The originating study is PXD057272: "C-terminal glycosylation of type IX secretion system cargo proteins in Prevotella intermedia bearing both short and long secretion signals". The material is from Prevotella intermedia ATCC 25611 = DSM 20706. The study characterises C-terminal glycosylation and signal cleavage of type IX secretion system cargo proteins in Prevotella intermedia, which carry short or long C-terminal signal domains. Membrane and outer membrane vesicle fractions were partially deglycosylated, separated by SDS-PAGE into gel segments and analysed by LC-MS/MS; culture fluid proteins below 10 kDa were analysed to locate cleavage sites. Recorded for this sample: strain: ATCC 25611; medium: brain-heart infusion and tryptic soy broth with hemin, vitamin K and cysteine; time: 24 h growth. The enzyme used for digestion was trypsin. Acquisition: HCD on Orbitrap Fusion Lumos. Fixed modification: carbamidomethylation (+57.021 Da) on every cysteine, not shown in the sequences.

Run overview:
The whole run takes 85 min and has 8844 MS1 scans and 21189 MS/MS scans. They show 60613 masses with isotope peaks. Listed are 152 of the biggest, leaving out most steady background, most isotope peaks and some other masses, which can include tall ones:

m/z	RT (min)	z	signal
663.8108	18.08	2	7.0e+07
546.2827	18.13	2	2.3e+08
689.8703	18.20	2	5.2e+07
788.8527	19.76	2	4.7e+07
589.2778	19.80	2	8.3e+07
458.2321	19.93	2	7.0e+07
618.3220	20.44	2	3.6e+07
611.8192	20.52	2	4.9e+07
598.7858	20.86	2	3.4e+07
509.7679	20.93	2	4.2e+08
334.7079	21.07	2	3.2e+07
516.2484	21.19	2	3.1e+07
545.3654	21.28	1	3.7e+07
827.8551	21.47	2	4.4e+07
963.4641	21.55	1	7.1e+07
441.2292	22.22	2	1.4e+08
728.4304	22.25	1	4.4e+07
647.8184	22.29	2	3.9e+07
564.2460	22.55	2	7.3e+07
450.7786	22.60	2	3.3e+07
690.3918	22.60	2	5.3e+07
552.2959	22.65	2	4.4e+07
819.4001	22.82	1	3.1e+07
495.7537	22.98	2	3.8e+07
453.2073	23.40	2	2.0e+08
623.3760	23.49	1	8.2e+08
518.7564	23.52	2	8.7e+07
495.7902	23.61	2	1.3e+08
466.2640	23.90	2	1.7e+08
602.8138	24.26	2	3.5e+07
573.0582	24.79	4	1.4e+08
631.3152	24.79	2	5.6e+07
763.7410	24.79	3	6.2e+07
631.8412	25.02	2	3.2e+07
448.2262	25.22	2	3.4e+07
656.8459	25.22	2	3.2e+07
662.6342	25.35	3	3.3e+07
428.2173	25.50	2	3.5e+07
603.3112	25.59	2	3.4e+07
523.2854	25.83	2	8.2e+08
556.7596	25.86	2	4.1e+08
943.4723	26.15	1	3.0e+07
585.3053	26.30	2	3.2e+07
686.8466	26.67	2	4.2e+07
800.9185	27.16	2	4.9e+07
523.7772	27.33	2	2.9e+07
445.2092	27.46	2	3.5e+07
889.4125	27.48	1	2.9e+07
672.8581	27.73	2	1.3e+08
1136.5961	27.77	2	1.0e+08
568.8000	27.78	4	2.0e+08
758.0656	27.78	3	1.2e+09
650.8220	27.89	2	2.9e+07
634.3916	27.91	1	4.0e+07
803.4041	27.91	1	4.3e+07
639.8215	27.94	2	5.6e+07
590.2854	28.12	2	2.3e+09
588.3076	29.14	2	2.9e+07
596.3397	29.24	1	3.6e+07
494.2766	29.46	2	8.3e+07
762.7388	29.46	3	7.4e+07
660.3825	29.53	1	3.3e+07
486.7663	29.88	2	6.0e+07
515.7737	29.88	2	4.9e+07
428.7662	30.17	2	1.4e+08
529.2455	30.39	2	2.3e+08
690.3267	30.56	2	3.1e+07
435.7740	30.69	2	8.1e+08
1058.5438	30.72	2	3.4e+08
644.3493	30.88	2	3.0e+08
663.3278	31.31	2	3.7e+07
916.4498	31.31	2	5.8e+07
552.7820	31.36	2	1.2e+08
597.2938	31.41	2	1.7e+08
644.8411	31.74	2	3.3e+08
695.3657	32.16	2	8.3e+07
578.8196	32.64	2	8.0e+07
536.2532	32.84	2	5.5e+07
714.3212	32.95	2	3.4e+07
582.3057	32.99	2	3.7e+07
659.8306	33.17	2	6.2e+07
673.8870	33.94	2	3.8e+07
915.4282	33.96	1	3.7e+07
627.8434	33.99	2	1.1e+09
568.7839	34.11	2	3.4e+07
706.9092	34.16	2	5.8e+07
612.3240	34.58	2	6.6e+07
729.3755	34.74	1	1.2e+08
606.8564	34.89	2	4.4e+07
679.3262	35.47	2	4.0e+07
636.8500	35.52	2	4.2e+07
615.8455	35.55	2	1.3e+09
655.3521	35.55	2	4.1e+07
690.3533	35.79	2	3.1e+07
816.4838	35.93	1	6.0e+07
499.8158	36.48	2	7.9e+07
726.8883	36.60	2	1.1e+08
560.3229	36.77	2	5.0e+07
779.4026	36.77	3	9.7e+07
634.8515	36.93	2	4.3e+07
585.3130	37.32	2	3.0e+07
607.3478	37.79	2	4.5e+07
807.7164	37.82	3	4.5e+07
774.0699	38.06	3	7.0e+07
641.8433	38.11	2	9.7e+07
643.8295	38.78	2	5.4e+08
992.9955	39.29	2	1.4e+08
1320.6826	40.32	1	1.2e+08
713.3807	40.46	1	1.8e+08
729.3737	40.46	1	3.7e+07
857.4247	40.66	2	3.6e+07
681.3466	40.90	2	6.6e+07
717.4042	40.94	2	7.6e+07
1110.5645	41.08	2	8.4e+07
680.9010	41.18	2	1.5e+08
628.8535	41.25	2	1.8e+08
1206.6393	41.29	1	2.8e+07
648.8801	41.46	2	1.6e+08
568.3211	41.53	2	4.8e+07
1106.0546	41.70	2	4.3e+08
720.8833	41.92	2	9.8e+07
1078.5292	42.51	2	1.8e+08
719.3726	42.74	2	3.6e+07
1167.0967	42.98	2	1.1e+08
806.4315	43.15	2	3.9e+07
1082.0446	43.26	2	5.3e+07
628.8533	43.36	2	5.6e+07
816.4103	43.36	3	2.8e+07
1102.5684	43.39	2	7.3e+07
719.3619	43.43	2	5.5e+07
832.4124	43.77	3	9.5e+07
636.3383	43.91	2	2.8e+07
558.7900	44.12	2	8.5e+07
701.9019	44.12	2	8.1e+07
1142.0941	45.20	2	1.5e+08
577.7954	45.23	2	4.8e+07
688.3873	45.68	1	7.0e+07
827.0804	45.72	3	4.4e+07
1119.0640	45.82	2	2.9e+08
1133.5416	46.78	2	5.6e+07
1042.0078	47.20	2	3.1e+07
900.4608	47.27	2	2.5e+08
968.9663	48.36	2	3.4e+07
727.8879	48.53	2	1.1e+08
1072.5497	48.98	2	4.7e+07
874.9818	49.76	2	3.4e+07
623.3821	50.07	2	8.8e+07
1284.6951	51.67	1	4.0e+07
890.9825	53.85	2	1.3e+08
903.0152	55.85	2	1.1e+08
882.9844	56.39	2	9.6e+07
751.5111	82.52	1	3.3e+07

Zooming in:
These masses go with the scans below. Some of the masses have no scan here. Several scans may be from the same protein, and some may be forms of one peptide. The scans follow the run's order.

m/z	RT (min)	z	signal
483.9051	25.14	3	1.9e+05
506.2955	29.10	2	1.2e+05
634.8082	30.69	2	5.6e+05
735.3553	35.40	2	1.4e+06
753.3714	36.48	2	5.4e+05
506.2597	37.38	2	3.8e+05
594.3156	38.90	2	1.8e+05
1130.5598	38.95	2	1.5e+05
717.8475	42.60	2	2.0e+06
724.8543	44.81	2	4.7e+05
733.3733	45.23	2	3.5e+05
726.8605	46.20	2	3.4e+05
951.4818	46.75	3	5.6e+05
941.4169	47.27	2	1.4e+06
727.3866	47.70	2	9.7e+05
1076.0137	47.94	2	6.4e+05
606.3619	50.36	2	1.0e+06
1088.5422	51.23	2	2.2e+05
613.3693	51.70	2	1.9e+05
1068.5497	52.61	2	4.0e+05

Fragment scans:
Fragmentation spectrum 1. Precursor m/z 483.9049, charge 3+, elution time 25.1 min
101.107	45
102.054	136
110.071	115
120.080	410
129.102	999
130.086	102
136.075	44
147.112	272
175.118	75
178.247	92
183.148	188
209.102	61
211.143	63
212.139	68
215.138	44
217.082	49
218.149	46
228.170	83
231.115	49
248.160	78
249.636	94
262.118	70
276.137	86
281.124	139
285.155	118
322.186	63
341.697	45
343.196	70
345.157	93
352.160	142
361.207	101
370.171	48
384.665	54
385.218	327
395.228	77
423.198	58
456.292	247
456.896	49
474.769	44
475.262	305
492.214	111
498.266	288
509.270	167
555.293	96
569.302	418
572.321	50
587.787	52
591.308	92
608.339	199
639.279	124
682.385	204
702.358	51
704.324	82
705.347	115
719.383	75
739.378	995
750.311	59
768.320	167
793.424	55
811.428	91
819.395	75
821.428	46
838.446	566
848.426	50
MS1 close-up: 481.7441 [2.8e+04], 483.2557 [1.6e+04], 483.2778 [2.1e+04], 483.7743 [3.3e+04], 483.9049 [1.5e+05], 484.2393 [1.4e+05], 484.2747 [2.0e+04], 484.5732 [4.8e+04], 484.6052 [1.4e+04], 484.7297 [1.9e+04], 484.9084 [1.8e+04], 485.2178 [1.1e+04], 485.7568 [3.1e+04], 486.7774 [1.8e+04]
Annotation: 147.112 = y1 +K, 218.149 = y2 +A, 361.207 = y3 +E(me), 498.266 = y4 +H, 249.636 = y4++, 569.302 = y5 +A, 285.155 = y5++, 682.385 = y6 +I, 341.697 = y6++, 811.428 = y7 +E, 587.787 = y10++ +TDF, 276.137 = b2 +M(ox)K, 492.214 = b4 +TD, 639.279 = b5 +F, 768.320 = b6 +E, 384.665 = b6++, 129.102 = y1-H2O, 130.086 = y1-NH3, 343.196 = y3-H2O, 793.424 = y7-H2O, 212.139 = b2-CH4SO, 704.324 = b6-CH4SO, 750.311 = b6-H2O, 322.186 = internal-IAH, 352.160 = internal-AHE(me), 423.198 = internal-AHE(me)A, 101.107 = imm(K), 102.054 = imm(E), 110.071 = imm(H), 120.080 = imm(F)
Interpretation: M(ox)KTDFEIAHE(me)AK
Certainty: probable
Protein: Formate--tetrahydrofolate ligase (fhs, A0A2D3NBK1)

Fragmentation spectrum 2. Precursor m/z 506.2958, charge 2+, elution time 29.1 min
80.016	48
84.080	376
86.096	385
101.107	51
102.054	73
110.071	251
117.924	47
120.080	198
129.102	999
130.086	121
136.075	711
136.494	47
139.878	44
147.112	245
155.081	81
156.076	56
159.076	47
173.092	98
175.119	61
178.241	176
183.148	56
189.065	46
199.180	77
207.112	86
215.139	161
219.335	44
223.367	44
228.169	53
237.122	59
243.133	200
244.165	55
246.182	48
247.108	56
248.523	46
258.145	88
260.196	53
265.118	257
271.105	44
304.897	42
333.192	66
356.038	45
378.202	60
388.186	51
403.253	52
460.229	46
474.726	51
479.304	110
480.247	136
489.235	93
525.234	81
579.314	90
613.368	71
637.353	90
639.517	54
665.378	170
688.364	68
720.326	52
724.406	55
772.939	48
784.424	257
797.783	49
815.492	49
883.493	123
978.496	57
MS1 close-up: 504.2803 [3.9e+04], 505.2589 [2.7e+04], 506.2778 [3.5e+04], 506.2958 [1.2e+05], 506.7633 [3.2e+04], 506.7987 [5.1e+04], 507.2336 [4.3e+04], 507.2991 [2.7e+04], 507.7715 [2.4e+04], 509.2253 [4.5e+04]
Annotation: 147.112 = y1 +K, 260.196 = y2 +L, 403.253 = y3 +E(me), 637.353 = y5 +YA, 784.424 = y6 +F, 883.493 = y7 +V, 228.169 = b2 +KV, 129.102 = y1-H2O, 130.086 = y1-NH3, 101.107 = a1, 525.234 = internal-FYAE(me), 84.080 = imm(K-NH3), 86.096 = imm(L/I), 120.080 = imm(F), 136.075 = imm(Y)
Interpretation: KVFYAE(me)LK
Certainty: probable
Protein: Transglutaminase-like domain-containing protein (PI172_1292, A0AAD1F7A8)

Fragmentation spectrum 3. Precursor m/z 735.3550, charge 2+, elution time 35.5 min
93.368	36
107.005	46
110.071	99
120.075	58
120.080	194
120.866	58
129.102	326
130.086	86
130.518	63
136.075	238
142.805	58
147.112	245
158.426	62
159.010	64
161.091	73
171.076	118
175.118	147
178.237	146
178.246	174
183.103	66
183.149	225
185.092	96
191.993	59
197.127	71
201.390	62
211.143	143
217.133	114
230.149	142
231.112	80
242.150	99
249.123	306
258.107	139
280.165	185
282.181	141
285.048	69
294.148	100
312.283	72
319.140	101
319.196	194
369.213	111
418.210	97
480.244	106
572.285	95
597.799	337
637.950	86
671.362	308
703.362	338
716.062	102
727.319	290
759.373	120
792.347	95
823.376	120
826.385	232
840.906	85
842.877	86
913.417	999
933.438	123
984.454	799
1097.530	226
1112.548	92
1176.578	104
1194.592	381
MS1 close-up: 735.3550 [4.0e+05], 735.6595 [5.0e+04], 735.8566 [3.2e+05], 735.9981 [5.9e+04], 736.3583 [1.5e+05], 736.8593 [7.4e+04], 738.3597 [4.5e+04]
Annotation: 175.118 = y1 +R, 727.319 = y6, 826.385 = y7 +V, 913.417 = y8 +S, 984.454 = y9 +A, 1097.530 = y10 +L, 1194.592 = y11 +P, 597.799 = y11++, 1176.578 = y11-H2O, 171.076 = b2-H2O, 258.107 = b3-H2O, 161.091 = a2, 183.149 = internal-PL-CO, 185.092 = internal-SP, 211.143 = internal-PL, 282.181 = internal-PLA, 369.213 = internal-SPLA, 136.075 = imm(Y)
Interpretation: TSSPLASVCTAYGR
Certainty: secure
Protein: Transglutaminase-like domain-containing protein (PI172_1292, A0AAD1F7A8)

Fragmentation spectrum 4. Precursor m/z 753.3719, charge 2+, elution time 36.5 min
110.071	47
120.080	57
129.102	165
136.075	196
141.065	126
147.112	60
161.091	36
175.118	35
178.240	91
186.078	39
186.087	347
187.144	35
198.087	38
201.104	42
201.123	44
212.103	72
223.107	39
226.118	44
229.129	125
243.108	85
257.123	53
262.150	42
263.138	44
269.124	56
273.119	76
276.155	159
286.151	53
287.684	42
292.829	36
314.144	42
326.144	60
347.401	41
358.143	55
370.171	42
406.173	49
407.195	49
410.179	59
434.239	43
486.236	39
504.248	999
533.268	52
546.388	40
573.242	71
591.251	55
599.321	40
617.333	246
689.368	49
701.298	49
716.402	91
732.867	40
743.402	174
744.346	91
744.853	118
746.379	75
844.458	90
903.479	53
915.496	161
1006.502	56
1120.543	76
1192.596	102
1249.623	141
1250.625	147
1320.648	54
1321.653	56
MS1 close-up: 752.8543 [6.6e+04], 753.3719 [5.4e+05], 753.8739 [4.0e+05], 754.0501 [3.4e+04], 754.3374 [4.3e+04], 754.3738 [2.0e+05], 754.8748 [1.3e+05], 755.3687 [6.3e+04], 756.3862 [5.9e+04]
Annotation: 147.112 = y1 +K, 276.155 = y2 +E, 407.195 = y3 +M, 504.248 = y4 +P, 617.333 = y5 +L, 716.402 = y6 +V, 844.458 = y7 +Q, 915.496 = y8 +A, 1192.596 = y11 +GGY, 1249.623 = y12 +G, 1320.648 = y13 +A, 186.087 = b3 +GGA, 257.123 = b4 +A, 314.144 = b5 +G, 591.251 = b8 +GGY, 129.102 = y1-H2O, 486.236 = y4-H2O, 599.321 = y5-H2O, 410.179 = b7-H2O, 573.242 = b8-H2O, 229.129 = a4, 286.151 = a5, 744.853 = parent-NH3++, 243.108 = internal-AGGG, 358.143 = internal-PME, 136.075 = imm(Y), 1250.625 = y12 13C, 1321.653 = y13 13C
Interpretation: GGAAGGGYAQVLPMEK
Certainty: secure
Protein: Formate--tetrahydrofolate ligase (fhs, A0A2D3NBK1)

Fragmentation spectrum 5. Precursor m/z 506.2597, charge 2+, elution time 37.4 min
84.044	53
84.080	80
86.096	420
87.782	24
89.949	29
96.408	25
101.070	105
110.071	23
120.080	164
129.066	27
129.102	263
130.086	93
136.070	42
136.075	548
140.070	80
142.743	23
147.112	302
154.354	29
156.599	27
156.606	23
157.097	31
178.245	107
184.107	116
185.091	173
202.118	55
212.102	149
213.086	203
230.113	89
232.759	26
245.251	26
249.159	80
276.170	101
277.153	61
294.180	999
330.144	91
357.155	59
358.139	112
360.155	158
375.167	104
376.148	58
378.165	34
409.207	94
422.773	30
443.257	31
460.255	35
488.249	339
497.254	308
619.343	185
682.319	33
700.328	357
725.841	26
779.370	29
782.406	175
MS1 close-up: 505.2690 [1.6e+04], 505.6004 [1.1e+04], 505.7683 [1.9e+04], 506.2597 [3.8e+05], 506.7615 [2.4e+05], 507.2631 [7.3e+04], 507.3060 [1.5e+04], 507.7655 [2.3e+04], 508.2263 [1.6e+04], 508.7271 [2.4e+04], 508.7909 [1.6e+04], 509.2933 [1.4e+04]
Annotation: 147.112 = y1 +K, 294.180 = y2 +F, 409.207 = y3 +D, 619.343 = y5 +LP, 782.406 = y6 +Y, 230.113 = b2 +QT, 129.102 = y1-H2O, 130.086 = y1-NH3, 276.170 = y2-H2O, 277.153 = y2-NH3, 212.102 = b2-H2O, 213.086 = b2-NH3, 375.167 = b3-H2O, 376.148 = b3-NH3, 488.249 = b4-H2O, 700.328 = b6-H2O, 101.070 = a1, 202.118 = a2, 497.254 = parent-H2O++, 360.155 = internal-PDF, 84.044 = imm(Q-NH3), 84.080 = imm(K-NH3), 86.096 = imm(L/I), 120.080 = imm(F), 136.075 = imm(Y)
Interpretation: QTYLPDFK
Certainty: secure
Protein: Uncharacterized protein (CTM50_05655, A0A2D3NB23)

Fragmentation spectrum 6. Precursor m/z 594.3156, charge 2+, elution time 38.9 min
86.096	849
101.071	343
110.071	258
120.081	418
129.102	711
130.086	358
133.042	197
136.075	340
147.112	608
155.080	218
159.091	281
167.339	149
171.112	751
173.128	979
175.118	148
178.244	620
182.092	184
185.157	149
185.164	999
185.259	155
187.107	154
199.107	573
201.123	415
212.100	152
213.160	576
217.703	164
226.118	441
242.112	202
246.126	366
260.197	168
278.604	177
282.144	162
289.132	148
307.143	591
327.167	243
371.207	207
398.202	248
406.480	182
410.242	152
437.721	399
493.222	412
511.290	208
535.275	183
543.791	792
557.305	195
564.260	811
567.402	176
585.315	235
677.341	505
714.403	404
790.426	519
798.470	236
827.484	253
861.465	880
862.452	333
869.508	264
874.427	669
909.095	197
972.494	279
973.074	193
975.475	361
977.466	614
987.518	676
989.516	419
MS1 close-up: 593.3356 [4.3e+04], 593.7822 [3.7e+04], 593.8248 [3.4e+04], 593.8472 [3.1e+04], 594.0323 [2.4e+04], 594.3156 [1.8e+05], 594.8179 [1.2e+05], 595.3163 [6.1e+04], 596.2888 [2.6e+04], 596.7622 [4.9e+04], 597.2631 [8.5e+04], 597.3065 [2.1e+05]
Annotation: 147.112 = y1 +K, 307.143 = y2 +C, 493.222 = y3 +W, 564.260 = y4 +A, 677.341 = y5 +I, 790.426 = y6 +L, 861.465 = y7 +A, 989.516 = y8 +Q, 543.791 = y9++ +P, 199.107 = b2 +TP, 327.167 = b3 +Q, 398.202 = b4 +A, 511.290 = b5 +L, 129.102 = y1-H2O, 130.086 = y1-NH3, 289.132 = y2-H2O, 972.494 = y8-NH3, 535.275 = y9-NH3++, 171.112 = a2, 585.315 = parent-H2O++, 226.118 = internal-PQ, 371.207 = internal-IAW, 410.242 = internal-PQAL, 86.096 = imm(L/I), 101.071 = imm(Q), 133.042 = imm(C(cam)), 159.091 = imm(W)
Interpretation: TPQALIAWCK
Certainty: secure
Protein: Transglutaminase-like domain-containing protein (PI172_1292, A0AAD1F7A8)

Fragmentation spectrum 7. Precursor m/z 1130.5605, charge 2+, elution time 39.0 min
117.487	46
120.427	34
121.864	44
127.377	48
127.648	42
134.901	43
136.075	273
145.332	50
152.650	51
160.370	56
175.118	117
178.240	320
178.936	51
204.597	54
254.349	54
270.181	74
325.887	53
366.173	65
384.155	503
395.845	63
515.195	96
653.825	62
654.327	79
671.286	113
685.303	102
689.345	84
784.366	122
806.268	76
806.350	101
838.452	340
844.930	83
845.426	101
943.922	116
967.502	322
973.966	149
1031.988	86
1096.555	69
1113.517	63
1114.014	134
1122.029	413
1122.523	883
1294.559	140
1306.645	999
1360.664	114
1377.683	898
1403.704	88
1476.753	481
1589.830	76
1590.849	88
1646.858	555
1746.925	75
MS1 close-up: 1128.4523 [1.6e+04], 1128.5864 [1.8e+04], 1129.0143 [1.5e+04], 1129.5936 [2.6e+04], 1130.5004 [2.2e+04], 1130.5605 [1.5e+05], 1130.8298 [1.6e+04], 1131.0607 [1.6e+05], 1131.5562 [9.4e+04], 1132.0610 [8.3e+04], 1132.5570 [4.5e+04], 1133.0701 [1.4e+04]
Annotation: 175.118 = y1 +R, 838.452 = y7, 967.502 = y8 +E, 1306.645 = y11 +PNQ, 653.825 = y11++, 1377.683 = y12 +A, 689.345 = y12++, 1476.753 = y13 +V, 1589.830 = y14 +I, 1646.858 = y15 +G, 384.155 = b3 +GYY, 515.195 = b4 +M, 671.286 = b6 +VG, 784.366 = b7 +I, 1360.664 = y12-NH3, 270.181 = internal-VGI, 136.075 = imm(Y), 654.327 = y11++ 13C
Interpretation: GYYMVGIVAPNQEPTNHTLR
Certainty: secure
Protein: Transglutaminase-like domain-containing protein (PI172_1292, A0AAD1F7A8)

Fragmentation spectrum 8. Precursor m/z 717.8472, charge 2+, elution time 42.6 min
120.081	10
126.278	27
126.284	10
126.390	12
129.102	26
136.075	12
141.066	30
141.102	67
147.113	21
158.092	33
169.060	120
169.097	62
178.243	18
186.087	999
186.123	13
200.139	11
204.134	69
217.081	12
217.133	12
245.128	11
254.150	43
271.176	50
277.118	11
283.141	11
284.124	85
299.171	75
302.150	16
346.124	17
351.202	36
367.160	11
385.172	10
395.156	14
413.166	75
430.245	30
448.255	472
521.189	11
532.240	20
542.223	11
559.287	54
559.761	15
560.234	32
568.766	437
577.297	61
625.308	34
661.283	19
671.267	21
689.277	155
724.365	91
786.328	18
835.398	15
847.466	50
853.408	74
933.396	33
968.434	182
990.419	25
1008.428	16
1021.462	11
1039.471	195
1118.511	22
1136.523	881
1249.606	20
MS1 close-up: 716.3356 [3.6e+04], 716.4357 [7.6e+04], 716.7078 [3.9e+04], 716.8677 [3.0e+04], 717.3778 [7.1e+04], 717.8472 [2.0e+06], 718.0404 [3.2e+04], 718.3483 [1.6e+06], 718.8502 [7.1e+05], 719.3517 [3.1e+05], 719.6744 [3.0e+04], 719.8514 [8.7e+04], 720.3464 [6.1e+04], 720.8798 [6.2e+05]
Annotation: 147.113 = y1 +K, 204.134 = y2 +G, 351.202 = y3 +F, 448.255 = y4 +P, 577.297 = y5 +E, 724.365 = y6 +F, 853.408 = y7 +E, 968.434 = y8 +D, 1039.471 = y9 +A, 1136.523 = y10 +P, 568.766 = y10++, 1249.606 = y11 +I, 625.308 = y11++, 186.087 = b2 +AN, 299.171 = b3 +I, 129.102 = y1-H2O, 186.123 = y2-H2O, 430.245 = y4-H2O, 559.287 = y5-H2O, 835.398 = y7-H2O, 1021.462 = y9-H2O, 1118.511 = y10-H2O, 559.761 = y10-H2O++, 169.060 = b2-NH3, 158.092 = a2, 271.176 = a3, 141.102 = internal-PA-CO, 169.097 = internal-PA, 217.133 = internal-PF-CO, 245.128 = internal-PF, 277.118 = internal-EF, 284.124 = internal-PAD, 302.150 = internal-PFG, 413.166 = internal-PADE, 521.189 = internal-DEFE, 560.234 = internal-PADEF, 689.277 = internal-PADEFE, 120.081 = imm(F)
Interpretation: ANIPADEFEPFGK
Certainty: secure
Protein: Formate--tetrahydrofolate ligase (fhs, A0A2D3NBK1)

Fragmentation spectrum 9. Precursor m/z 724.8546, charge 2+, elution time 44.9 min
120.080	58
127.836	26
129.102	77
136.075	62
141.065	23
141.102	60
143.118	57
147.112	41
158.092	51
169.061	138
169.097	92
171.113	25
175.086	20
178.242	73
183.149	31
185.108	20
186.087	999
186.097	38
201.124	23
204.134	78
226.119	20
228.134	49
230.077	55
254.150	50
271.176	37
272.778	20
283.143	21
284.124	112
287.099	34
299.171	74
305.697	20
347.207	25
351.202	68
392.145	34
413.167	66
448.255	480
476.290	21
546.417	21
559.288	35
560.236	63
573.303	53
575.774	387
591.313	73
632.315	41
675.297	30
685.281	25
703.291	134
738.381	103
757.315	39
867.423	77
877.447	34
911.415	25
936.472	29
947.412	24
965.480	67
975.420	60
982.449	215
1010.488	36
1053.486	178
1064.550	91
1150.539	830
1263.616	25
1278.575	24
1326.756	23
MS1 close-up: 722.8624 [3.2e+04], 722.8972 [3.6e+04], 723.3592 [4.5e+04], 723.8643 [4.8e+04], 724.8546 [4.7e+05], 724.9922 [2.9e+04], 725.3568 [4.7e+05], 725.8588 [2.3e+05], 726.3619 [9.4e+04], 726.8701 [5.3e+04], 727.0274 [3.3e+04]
Relative to scan 8, this peptide measures about 14.01 Da heavier. The peaks in common include that scan's b2, b3, y1, y2, y3 and y4. Moved by the same mass: scan 8's y5 to 591.313, y6 to 738.381, y7 to 867.423, y8 to 982.449, y9 to 1053.486.
Annotation: 147.112 = y1 +K, 204.134 = y2 +G, 351.202 = y3 +F, 448.255 = y4 +P, 591.313 = y5 +E(me), 738.381 = y6 +F, 867.423 = y7 +E, 982.449 = y8 +D, 1053.486 = y9 +A, 1150.539 = y10 +P, 575.774 = y10++, 1263.616 = y11 +I, 632.315 = y11++, 186.087 = b2 +AN, 299.171 = b3 +I, 129.102 = y1-H2O, 573.303 = y5-H2O, 169.061 = b2-NH3, 158.092 = a2, 271.176 = a3, 141.102 = internal-PA-CO, 169.097 = internal-PA, 228.134 = internal-NI, 284.124 = internal-PAD, 392.145 = internal-DEF, 413.167 = internal-PADE, 560.236 = internal-PADEF, 703.291 = internal-PADEFE(me), 120.080 = imm(F)
Interpretation: ANIPADEFE(me)PFGK
Certainty: probable
Protein: Formate--tetrahydrofolate ligase (fhs, A0A2D3NBK1)

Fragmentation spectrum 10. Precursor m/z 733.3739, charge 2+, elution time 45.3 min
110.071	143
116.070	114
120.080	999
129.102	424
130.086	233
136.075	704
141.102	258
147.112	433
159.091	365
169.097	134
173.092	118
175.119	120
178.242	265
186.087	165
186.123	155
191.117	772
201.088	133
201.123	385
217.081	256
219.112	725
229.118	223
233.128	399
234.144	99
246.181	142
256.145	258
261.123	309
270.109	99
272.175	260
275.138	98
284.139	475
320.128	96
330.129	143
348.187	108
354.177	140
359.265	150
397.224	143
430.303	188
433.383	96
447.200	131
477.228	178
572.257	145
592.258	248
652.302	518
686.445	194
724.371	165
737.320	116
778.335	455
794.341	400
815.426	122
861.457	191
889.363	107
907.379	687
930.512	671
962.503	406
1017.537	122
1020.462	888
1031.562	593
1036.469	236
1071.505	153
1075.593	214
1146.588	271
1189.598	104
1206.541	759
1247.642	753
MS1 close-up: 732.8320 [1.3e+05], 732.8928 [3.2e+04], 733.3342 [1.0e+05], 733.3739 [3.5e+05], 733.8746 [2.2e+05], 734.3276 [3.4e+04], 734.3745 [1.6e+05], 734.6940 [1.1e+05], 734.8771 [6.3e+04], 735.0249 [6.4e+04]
Annotation: 147.112 = y1 +K, 246.181 = y2 +V, 359.265 = y3 +L, 430.303 = y4 +A, 686.445 = y6 +E(me)L, 930.512 = y8 +DE, 1031.562 = y9 +T, 1146.588 = y10 +D, 1247.642 = y11 +T, 219.112 = b2 +FA, 129.102 = y1-H2O, 130.086 = y1-NH3, 191.117 = a2, 724.371 = parent-H2O++, 120.080 = imm(F)
Interpretation: FATDTDEE(me)LALVK
Certainty: favoured
Protein: Formate--tetrahydrofolate ligase (fhs, A0A2D3NBK1), if the peptide is right

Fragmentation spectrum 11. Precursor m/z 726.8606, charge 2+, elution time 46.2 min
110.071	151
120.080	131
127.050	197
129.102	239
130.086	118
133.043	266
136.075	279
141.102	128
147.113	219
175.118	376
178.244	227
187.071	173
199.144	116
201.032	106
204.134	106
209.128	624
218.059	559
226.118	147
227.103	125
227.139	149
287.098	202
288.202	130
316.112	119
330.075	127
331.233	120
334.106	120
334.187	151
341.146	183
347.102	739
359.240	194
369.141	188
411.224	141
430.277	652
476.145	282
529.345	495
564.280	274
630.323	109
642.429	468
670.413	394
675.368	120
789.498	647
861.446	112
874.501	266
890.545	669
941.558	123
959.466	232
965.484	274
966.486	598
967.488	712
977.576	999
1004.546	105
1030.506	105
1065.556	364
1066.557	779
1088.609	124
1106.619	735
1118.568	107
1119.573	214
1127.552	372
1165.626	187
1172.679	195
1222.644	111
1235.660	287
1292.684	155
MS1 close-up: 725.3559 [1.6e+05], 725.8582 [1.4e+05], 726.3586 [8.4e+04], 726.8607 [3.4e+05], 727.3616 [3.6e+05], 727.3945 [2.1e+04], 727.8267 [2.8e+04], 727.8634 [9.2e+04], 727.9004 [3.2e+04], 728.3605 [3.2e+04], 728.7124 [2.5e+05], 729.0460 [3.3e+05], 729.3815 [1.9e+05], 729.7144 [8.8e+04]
Annotation: 175.118 = y1 +R, 288.202 = y2 +L, 359.240 = y3 +A, 430.277 = y4 +A, 529.345 = y5 +V, 642.429 = y6 +L, 789.498 = y7 +F, 890.545 = y8 +T, 977.576 = y9 +S, 1106.619 = y10 +E, 1235.660 = y11 +E, 1292.684 = y12 +G, 218.059 = b2 +CG, 347.102 = b3 +E, 476.145 = b4 +E, 1088.609 = y10-H2O, 133.043 = a1, 316.112 = internal-GEE, 120.080 = imm(F)
Interpretation: CGEESTFLVAALR
Certainty: secure
Protein: Transglutaminase-like domain-containing protein (PI172_1292, A0AAD1F7A8)
Probable co-eluting peptide: DAM(ox)DEGFPELAIK [z=2] - 147.113 = y1, 187.071 = b2, 331.233 = y3, 334.106 = b3, 670.413 = y6, 874.501 = y8, 1118.568 = y10

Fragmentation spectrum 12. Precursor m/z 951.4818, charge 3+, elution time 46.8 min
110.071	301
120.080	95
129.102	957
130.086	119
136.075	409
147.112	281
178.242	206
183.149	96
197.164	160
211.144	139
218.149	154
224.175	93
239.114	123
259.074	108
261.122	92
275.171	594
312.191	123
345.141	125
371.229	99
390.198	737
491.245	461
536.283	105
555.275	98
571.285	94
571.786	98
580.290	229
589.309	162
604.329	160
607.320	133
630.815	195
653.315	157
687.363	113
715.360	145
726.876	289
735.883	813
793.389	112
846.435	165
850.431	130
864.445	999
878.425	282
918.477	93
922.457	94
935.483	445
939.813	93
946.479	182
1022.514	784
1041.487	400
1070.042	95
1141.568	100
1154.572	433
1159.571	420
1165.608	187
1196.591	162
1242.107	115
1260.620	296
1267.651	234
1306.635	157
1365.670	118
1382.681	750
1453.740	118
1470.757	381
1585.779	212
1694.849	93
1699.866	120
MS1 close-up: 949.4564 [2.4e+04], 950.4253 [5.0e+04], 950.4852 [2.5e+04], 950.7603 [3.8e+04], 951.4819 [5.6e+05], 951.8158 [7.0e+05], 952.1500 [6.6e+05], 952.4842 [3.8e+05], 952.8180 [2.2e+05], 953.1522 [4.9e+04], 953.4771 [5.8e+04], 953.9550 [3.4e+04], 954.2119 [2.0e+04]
Annotation: 147.112 = y1 +K, 1267.651 = y11, 846.435 = y23+++, 946.479 = b10, 555.275 = b11++ +Y, 1585.779 = b15, 793.389 = b15++, 1196.591 = b22++, 129.102 = y1-H2O, 130.086 = y1-NH3, 1260.620 = y23-NH3++, 120.080 = imm(F), 136.075 = imm(Y)
Interpretation: LSDTGSGIKSYEAYIDGKFVLFEQGK
Certainty: outside chance
Protein: a variant or close relative of Peptidase M23 (CTM53_10535, A0AAJ3RNZ9), if the peptide is right

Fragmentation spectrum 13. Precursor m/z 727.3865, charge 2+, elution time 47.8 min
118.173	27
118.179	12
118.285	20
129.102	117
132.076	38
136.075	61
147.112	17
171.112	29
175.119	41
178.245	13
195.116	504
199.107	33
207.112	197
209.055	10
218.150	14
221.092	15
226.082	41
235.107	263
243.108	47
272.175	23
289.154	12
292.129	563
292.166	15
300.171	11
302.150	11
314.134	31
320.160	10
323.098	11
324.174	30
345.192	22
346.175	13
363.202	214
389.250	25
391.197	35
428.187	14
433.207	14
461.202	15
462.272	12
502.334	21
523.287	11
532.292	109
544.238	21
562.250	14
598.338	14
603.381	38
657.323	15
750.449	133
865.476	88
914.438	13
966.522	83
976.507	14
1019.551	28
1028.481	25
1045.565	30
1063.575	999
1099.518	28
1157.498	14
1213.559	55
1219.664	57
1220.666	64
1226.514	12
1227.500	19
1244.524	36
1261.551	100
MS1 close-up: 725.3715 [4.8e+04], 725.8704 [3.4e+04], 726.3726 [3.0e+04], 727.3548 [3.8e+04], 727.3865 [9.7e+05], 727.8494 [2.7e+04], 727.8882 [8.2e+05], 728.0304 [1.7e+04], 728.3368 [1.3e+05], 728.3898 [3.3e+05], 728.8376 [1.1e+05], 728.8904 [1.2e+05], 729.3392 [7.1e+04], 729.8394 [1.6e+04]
Annotation: 175.119 = y1 +R, 389.250 = y3 +TI, 502.334 = y4 +I, 603.381 = y5 +T, 750.449 = y6 +F, 865.476 = y7 +D, 966.522 = y8 +T, 1063.575 = y9 +P, 532.292 = y9++, 1219.664 = y11 +GV, 235.107 = b2 +AY, 292.129 = b3 +G, 391.197 = b4 +V, 1045.565 = y9-H2O, 523.287 = y9-H2O++, 207.112 = a2, 363.202 = a4, 171.112 = internal-PT-CO, 199.107 = internal-PT, 221.092 = internal-YG, 314.134 = internal-PTD, 320.160 = internal-YGV, 461.202 = internal-PTDF, 562.250 = internal-PTDFT, 136.075 = imm(Y), 1220.666 = y11 13C
Interpretation: AYGVPTDFTITIR
Certainty: secure
Protein: Formate--tetrahydrofolate ligase (fhs, A0A2D3NBK1)

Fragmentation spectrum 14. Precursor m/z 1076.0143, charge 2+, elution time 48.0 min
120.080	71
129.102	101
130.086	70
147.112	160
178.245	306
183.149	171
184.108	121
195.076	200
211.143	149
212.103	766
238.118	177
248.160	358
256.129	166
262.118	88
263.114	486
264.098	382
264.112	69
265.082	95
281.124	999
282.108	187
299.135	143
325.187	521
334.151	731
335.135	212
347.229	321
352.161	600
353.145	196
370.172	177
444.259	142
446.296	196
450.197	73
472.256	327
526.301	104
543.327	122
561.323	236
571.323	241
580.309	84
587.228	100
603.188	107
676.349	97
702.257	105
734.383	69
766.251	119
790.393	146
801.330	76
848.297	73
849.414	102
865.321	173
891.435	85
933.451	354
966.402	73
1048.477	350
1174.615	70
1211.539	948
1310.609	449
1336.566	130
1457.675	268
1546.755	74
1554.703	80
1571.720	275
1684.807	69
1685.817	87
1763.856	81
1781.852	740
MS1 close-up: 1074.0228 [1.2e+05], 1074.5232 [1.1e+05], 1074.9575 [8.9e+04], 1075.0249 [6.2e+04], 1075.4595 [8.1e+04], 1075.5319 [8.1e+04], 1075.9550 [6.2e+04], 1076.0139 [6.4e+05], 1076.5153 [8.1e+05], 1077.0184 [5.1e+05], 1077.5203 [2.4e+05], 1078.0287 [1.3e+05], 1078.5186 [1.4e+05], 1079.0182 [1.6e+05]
Annotation: 147.112 = y1 +K, 248.160 = y2 +T, 347.229 = y3 +V, 446.296 = y4 +V, 561.323 = y5 +D, 676.349 = y6 +D, 790.393 = y7 +N, 1048.477 = y9 +EE, 1211.539 = y10 +Y, 1310.609 = y11 +V, 1457.675 = y12 +F, 1571.720 = y13 +N, 1684.807 = y14 +L, 1781.852 = y15 +P, 891.435 = y15++, 212.103 = b2 +NP, 299.135 = b3 +S, 370.172 = b4 +A, 580.309 = b6 +PL, 129.102 = y1-H2O, 130.086 = y1-NH3, 1554.703 = y13-NH3, 1763.856 = y15-H2O, 195.076 = b2-NH3, 281.124 = b3-H2O, 282.108 = b3-NH3, 352.161 = b4-H2O, 353.145 = b4-NH3, 450.197 = b5-NH3, 184.108 = a2, 183.149 = internal-PL-CO, 211.143 = internal-PL, 238.118 = internal-PSA-H2O, 256.129 = internal-PSA, 262.118 = internal-NF, 325.187 = internal-PLN, 472.256 = internal-PLNF, 571.323 = internal-PLNFV, 734.383 = internal-PLNFVY, 120.080 = imm(F), 1685.817 = y14 13C
Interpretation: NPSAPLNFVYEENDDVVTK
Certainty: secure
Protein: a variant or close relative of Formate--tetrahydrofolate ligase (fhs, A0A2D3NBK1)

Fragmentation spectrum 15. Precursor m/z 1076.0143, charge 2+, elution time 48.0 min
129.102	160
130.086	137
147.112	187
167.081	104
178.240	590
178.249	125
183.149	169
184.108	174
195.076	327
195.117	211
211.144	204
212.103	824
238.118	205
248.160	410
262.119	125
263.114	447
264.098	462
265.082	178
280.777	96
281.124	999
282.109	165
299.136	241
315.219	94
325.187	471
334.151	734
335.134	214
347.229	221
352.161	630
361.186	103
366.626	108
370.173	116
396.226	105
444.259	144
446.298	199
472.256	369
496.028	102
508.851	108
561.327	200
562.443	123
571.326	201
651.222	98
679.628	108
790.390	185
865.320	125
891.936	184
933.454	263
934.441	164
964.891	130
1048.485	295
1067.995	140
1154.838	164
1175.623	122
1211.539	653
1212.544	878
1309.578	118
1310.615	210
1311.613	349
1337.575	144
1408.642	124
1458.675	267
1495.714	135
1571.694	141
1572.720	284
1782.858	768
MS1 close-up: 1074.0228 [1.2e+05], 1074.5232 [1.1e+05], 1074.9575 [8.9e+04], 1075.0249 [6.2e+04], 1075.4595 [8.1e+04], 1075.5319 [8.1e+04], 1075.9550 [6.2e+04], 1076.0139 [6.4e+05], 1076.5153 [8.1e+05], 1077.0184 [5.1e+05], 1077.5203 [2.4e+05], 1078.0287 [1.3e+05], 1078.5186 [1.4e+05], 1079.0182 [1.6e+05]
Same precursor as scan 14 and at about the same time. The peaks in common include that scan's y3, y4, y5, y7, y9, y10, y11 and y13.
Annotation: 147.112 = y1 +K, 248.160 = y2 +T, 347.229 = y3 +V, 446.298 = y4 +V, 561.327 = y5 +D, 790.390 = y7 +ND, 1048.485 = y9 +EE, 1211.539 = y10 +Y, 1310.615 = y11 +V, 1571.694 = y13 +NF, 212.103 = b2 +NP, 299.136 = b3 +S, 370.173 = b4 +A, 129.102 = y1-H2O, 130.086 = y1-NH3, 195.076 = b2-NH3, 281.124 = b3-H2O, 282.109 = b3-NH3, 352.161 = b4-H2O, 1458.675 = b13-NH3, 1572.720 = b14-H2O, 184.108 = a2, 183.149 = internal-PL-CO, 211.144 = internal-PL, 262.119 = internal-NF, 325.187 = internal-PLN, 361.186 = internal-NFV, 396.226 = internal-APLN, 472.256 = internal-PLNF, 571.326 = internal-PLNFV, 1212.544 = y10 13C
Interpretation: NPSAPLNFVYEENDDVVTK
Certainty: secure
Protein: a variant or close relative of Formate--tetrahydrofolate ligase (fhs, A0A2D3NBK1)

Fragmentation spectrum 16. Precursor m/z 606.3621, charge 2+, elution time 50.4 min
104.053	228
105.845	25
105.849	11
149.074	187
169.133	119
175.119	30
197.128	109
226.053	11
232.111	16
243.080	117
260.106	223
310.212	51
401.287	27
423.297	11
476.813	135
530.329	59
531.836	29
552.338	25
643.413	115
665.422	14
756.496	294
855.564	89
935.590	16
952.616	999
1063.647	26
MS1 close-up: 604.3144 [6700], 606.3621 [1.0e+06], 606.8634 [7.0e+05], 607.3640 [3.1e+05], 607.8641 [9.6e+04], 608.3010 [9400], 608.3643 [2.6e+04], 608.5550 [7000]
Annotation: 175.119 = y1 +R, 401.287 = y3 +II, 530.329 = y4 +E, 643.413 = y5 +L, 756.496 = y6 +L, 855.564 = y7 +V, 952.616 = y8 +P, 476.813 = y8++, 260.106 = b2 +MQ, 935.590 = y8-NH3, 1063.647 = y9-NH3, 531.836 = y9-H2O++, 243.080 = b2-NH3, 232.111 = a2, 169.133 = internal-PV-CO, 197.128 = internal-PV, 310.212 = internal-PVL, 423.297 = internal-PVLL, 552.338 = internal-PVLLE, 665.422 = internal-PVLLEI, 104.053 = imm(M)
Interpretation: MQPVLLEIIR
Certainty: secure
Protein: Uncharacterized protein (CLI71_05810, A0A2A6EFX6)

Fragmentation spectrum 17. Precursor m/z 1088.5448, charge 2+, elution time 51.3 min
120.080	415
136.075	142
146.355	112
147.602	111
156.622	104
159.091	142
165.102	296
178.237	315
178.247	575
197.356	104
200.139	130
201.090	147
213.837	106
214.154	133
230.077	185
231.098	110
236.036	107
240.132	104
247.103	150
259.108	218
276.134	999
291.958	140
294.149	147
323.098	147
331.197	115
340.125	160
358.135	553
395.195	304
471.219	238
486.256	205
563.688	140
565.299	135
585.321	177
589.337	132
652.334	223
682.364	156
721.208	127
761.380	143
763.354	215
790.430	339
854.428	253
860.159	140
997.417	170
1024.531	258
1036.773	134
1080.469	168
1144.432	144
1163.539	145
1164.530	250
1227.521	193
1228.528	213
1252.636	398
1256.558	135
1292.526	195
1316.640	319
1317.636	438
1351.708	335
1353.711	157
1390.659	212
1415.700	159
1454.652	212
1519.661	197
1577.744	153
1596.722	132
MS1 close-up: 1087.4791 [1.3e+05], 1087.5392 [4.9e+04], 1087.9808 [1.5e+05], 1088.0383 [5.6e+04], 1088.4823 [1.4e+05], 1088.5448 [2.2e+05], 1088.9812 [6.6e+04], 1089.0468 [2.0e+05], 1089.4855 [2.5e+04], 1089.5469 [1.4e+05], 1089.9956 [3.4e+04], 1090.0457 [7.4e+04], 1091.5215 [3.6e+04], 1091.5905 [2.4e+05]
Annotation: 294.149 = y2 +M(ox)K, 395.195 = y3 +T, 565.299 = y5 +GI, 652.334 = y6 +S, 854.428 = y8 +TT, 1024.531 = y10 +AV, 1316.640 = y12 +YE, 1415.700 = y13 +V, 276.134 = b2 +FQ, 761.380 = b7, 331.197 = y3-CH4SO, 790.430 = y8-CH4SO, 1252.636 = y12-CH4SO, 1351.708 = y13-CH4SO, 259.108 = b2-NH3, 120.080 = imm(F), 136.075 = imm(Y), 1317.636 = y12 13C
Interpretation: FQVGDTLVYEAVTTSGITM(ox)K
Certainty: probable
Protein: Uncharacterized protein (CLI71_05810, A0A2A6EFX6)

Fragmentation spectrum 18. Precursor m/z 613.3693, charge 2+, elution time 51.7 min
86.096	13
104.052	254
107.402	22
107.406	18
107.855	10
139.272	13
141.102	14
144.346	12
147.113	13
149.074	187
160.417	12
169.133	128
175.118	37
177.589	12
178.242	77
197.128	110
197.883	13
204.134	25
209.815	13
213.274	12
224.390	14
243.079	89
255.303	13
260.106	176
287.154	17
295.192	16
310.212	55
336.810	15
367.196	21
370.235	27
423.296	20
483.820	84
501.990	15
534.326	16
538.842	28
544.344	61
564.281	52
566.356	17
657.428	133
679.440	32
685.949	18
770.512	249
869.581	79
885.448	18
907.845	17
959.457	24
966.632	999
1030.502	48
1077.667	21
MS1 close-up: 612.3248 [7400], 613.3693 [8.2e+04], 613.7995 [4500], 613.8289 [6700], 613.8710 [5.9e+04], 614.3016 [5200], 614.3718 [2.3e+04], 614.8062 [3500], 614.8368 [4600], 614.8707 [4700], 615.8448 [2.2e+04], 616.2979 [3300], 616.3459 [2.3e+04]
Relative to scan 16, the neutral mass is about 14.01 Da heavier. The peaks in common include that scan's b2 and y1. Moved by the same mass: that scan's y4 to 544.344, y5 to 657.428, y6 to 770.512, y7 to 869.581, y8 to 966.632.
Annotation: 175.118 = y1 +R, 544.344 = y4 +E(me)II, 657.428 = y5 +L, 770.512 = y6 +L, 869.581 = y7 +V, 966.632 = y8 +P, 483.820 = y8++, 260.106 = b2 +MQ, 1077.667 = y9-NH3, 538.842 = y9-H2O++, 243.079 = b2-NH3, 169.133 = internal-PV-CO, 197.128 = internal-PV, 310.212 = internal-PVL, 370.235 = internal-LLE(me), 423.296 = internal-PVLL, 566.356 = internal-PVLLE(me), 679.440 = internal-PVLLE(me)I, 86.096 = imm(L/I), 104.052 = imm(M)
Interpretation: MQPVLLE(me)IIR
Certainty: probable
Protein: Uncharacterized protein (CLI71_05810, A0A2A6EFX6)

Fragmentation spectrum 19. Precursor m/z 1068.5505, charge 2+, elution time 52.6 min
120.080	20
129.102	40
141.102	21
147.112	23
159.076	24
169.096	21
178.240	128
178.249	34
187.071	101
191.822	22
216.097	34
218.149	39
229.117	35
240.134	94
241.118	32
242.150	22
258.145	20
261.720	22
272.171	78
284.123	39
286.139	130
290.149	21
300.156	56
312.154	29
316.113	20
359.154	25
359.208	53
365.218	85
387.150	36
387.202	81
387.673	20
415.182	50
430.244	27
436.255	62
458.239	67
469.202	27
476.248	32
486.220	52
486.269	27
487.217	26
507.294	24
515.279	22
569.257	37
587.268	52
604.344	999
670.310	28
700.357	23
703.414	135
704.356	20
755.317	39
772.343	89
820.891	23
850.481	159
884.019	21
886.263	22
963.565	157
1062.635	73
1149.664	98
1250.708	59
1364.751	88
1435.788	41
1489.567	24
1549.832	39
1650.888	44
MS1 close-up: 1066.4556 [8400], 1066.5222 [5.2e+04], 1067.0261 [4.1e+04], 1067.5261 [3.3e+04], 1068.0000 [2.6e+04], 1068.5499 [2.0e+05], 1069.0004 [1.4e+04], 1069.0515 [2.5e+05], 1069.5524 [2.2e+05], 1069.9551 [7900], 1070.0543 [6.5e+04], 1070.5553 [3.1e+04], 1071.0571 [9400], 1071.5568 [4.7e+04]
Annotation: 147.112 = y1 +K, 218.149 = y2 +A, 365.218 = y3 +F, 436.255 = y4 +A, 507.294 = y5 +A, 604.344 = y6 +P, 703.414 = y7 +V, 850.481 = y8 +F, 963.565 = y9 +I, 1062.635 = y10 +V, 1149.664 = y11 +S, 1250.708 = y12 +T, 1364.751 = y13 +N, 1435.788 = y14 +A, 1549.832 = y15 +N, 1650.888 = y16 +T, 187.071 = b2 +DA, 286.139 = b3 +V, 415.182 = b4 +E, 486.220 = b5 +A, 587.268 = b6 +T, 772.343 = b8 +NA, 129.102 = y1-H2O, 569.257 = b6-H2O, 755.317 = b8-NH3, 159.076 = a2, 258.145 = a3, 141.102 = internal-PA-CO, 169.096 = internal-PA, 216.097 = internal-TN, 229.117 = internal-VE, 240.134 = internal-PAA, 290.149 = internal-AAF, 300.156 = internal-AVE, 387.202 = internal-PAAF, 458.239 = internal-PAAFA, 120.080 = imm(F)
Interpretation: DAVEATNANTSVIFVPAAFAK
Certainty: secure
Protein: Succinate--CoA ligase [ADP-forming] subunit alpha (sucD, A0A0H5B3L8)

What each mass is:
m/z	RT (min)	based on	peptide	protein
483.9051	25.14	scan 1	M(ox)KTDFEIAHE(me)AK	fhs
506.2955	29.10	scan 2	KVFYAE(me)LK	Transglutaminase-like domain-containing protein (A0AAD1F7A8)
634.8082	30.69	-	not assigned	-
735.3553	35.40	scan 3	TSSPLASVCTAYGR	Transglutaminase-like domain-containing protein (A0AAD1F7A8)
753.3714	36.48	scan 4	GGAAGGGYAQVLPMEK	fhs
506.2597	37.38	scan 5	QTYLPDFK	Uncharacterized protein (A0A2D3NB23)
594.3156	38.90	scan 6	TPQALIAWCK	Transglutaminase-like domain-containing protein (A0AAD1F7A8)
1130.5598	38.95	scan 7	GYYMVGIVAPNQEPTNHTLR	Transglutaminase-like domain-containing protein (A0AAD1F7A8)
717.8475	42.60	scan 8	ANIPADEFEPFGK	fhs
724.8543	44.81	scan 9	ANIPADEFE(me)PFGK	fhs
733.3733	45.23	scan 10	FATDTDEE(me)LALVK (uncertain)	fhs, if the peptide is right
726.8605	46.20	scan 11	CGEESTFLVAALR	Transglutaminase-like domain-containing protein (A0AAD1F7A8)
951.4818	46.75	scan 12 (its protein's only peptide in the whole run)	LSDTGSGIKSYEAYIDGKFVLFEQGK (only a guess)	a variant or close relative of Peptidase M23 (A0AAJ3RNZ9), if the peptide is right (rests on one peptide)
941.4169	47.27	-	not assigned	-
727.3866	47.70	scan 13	AYGVPTDFTITIR	fhs
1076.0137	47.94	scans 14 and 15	NPSAPLNFVYEENDDVVTK	a variant or close relative of fhs
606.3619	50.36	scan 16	MQPVLLEIIR	Uncharacterized protein (A0A2A6EFX6)
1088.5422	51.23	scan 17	FQVGDTLVYEAVTTSGITM(ox)K	Uncharacterized protein (A0A2A6EFX6)
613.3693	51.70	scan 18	MQPVLLE(me)IIR	Uncharacterized protein (A0A2A6EFX6)
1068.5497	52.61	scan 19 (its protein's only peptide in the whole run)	DAVEATNANTSVIFVPAAFAK	sucD (rests on one peptide)

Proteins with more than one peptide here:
- Scans 1, 4, 8, 9, 13, 14 and 15: 5 peptides of Formate--tetrahydrofolate ligase (fhs, A0A2D3NBK1) or of its close relatives. Scan 10 may belong here too.
- Scans 2, 3, 6, 7 and 11: 5 peptides of Transglutaminase-like domain-containing protein (PI172_1292, A0AAD1F7A8). These scans cover residues 100-107, 139-165, 476-485 and 694-713 of its 813 residues.
- Scans 16, 17 and 18: 2 peptides of Uncharacterized protein (CLI71_05810, A0A2A6EFX6). These scans cover residues 32-51 and 144-153 of its 316 residues.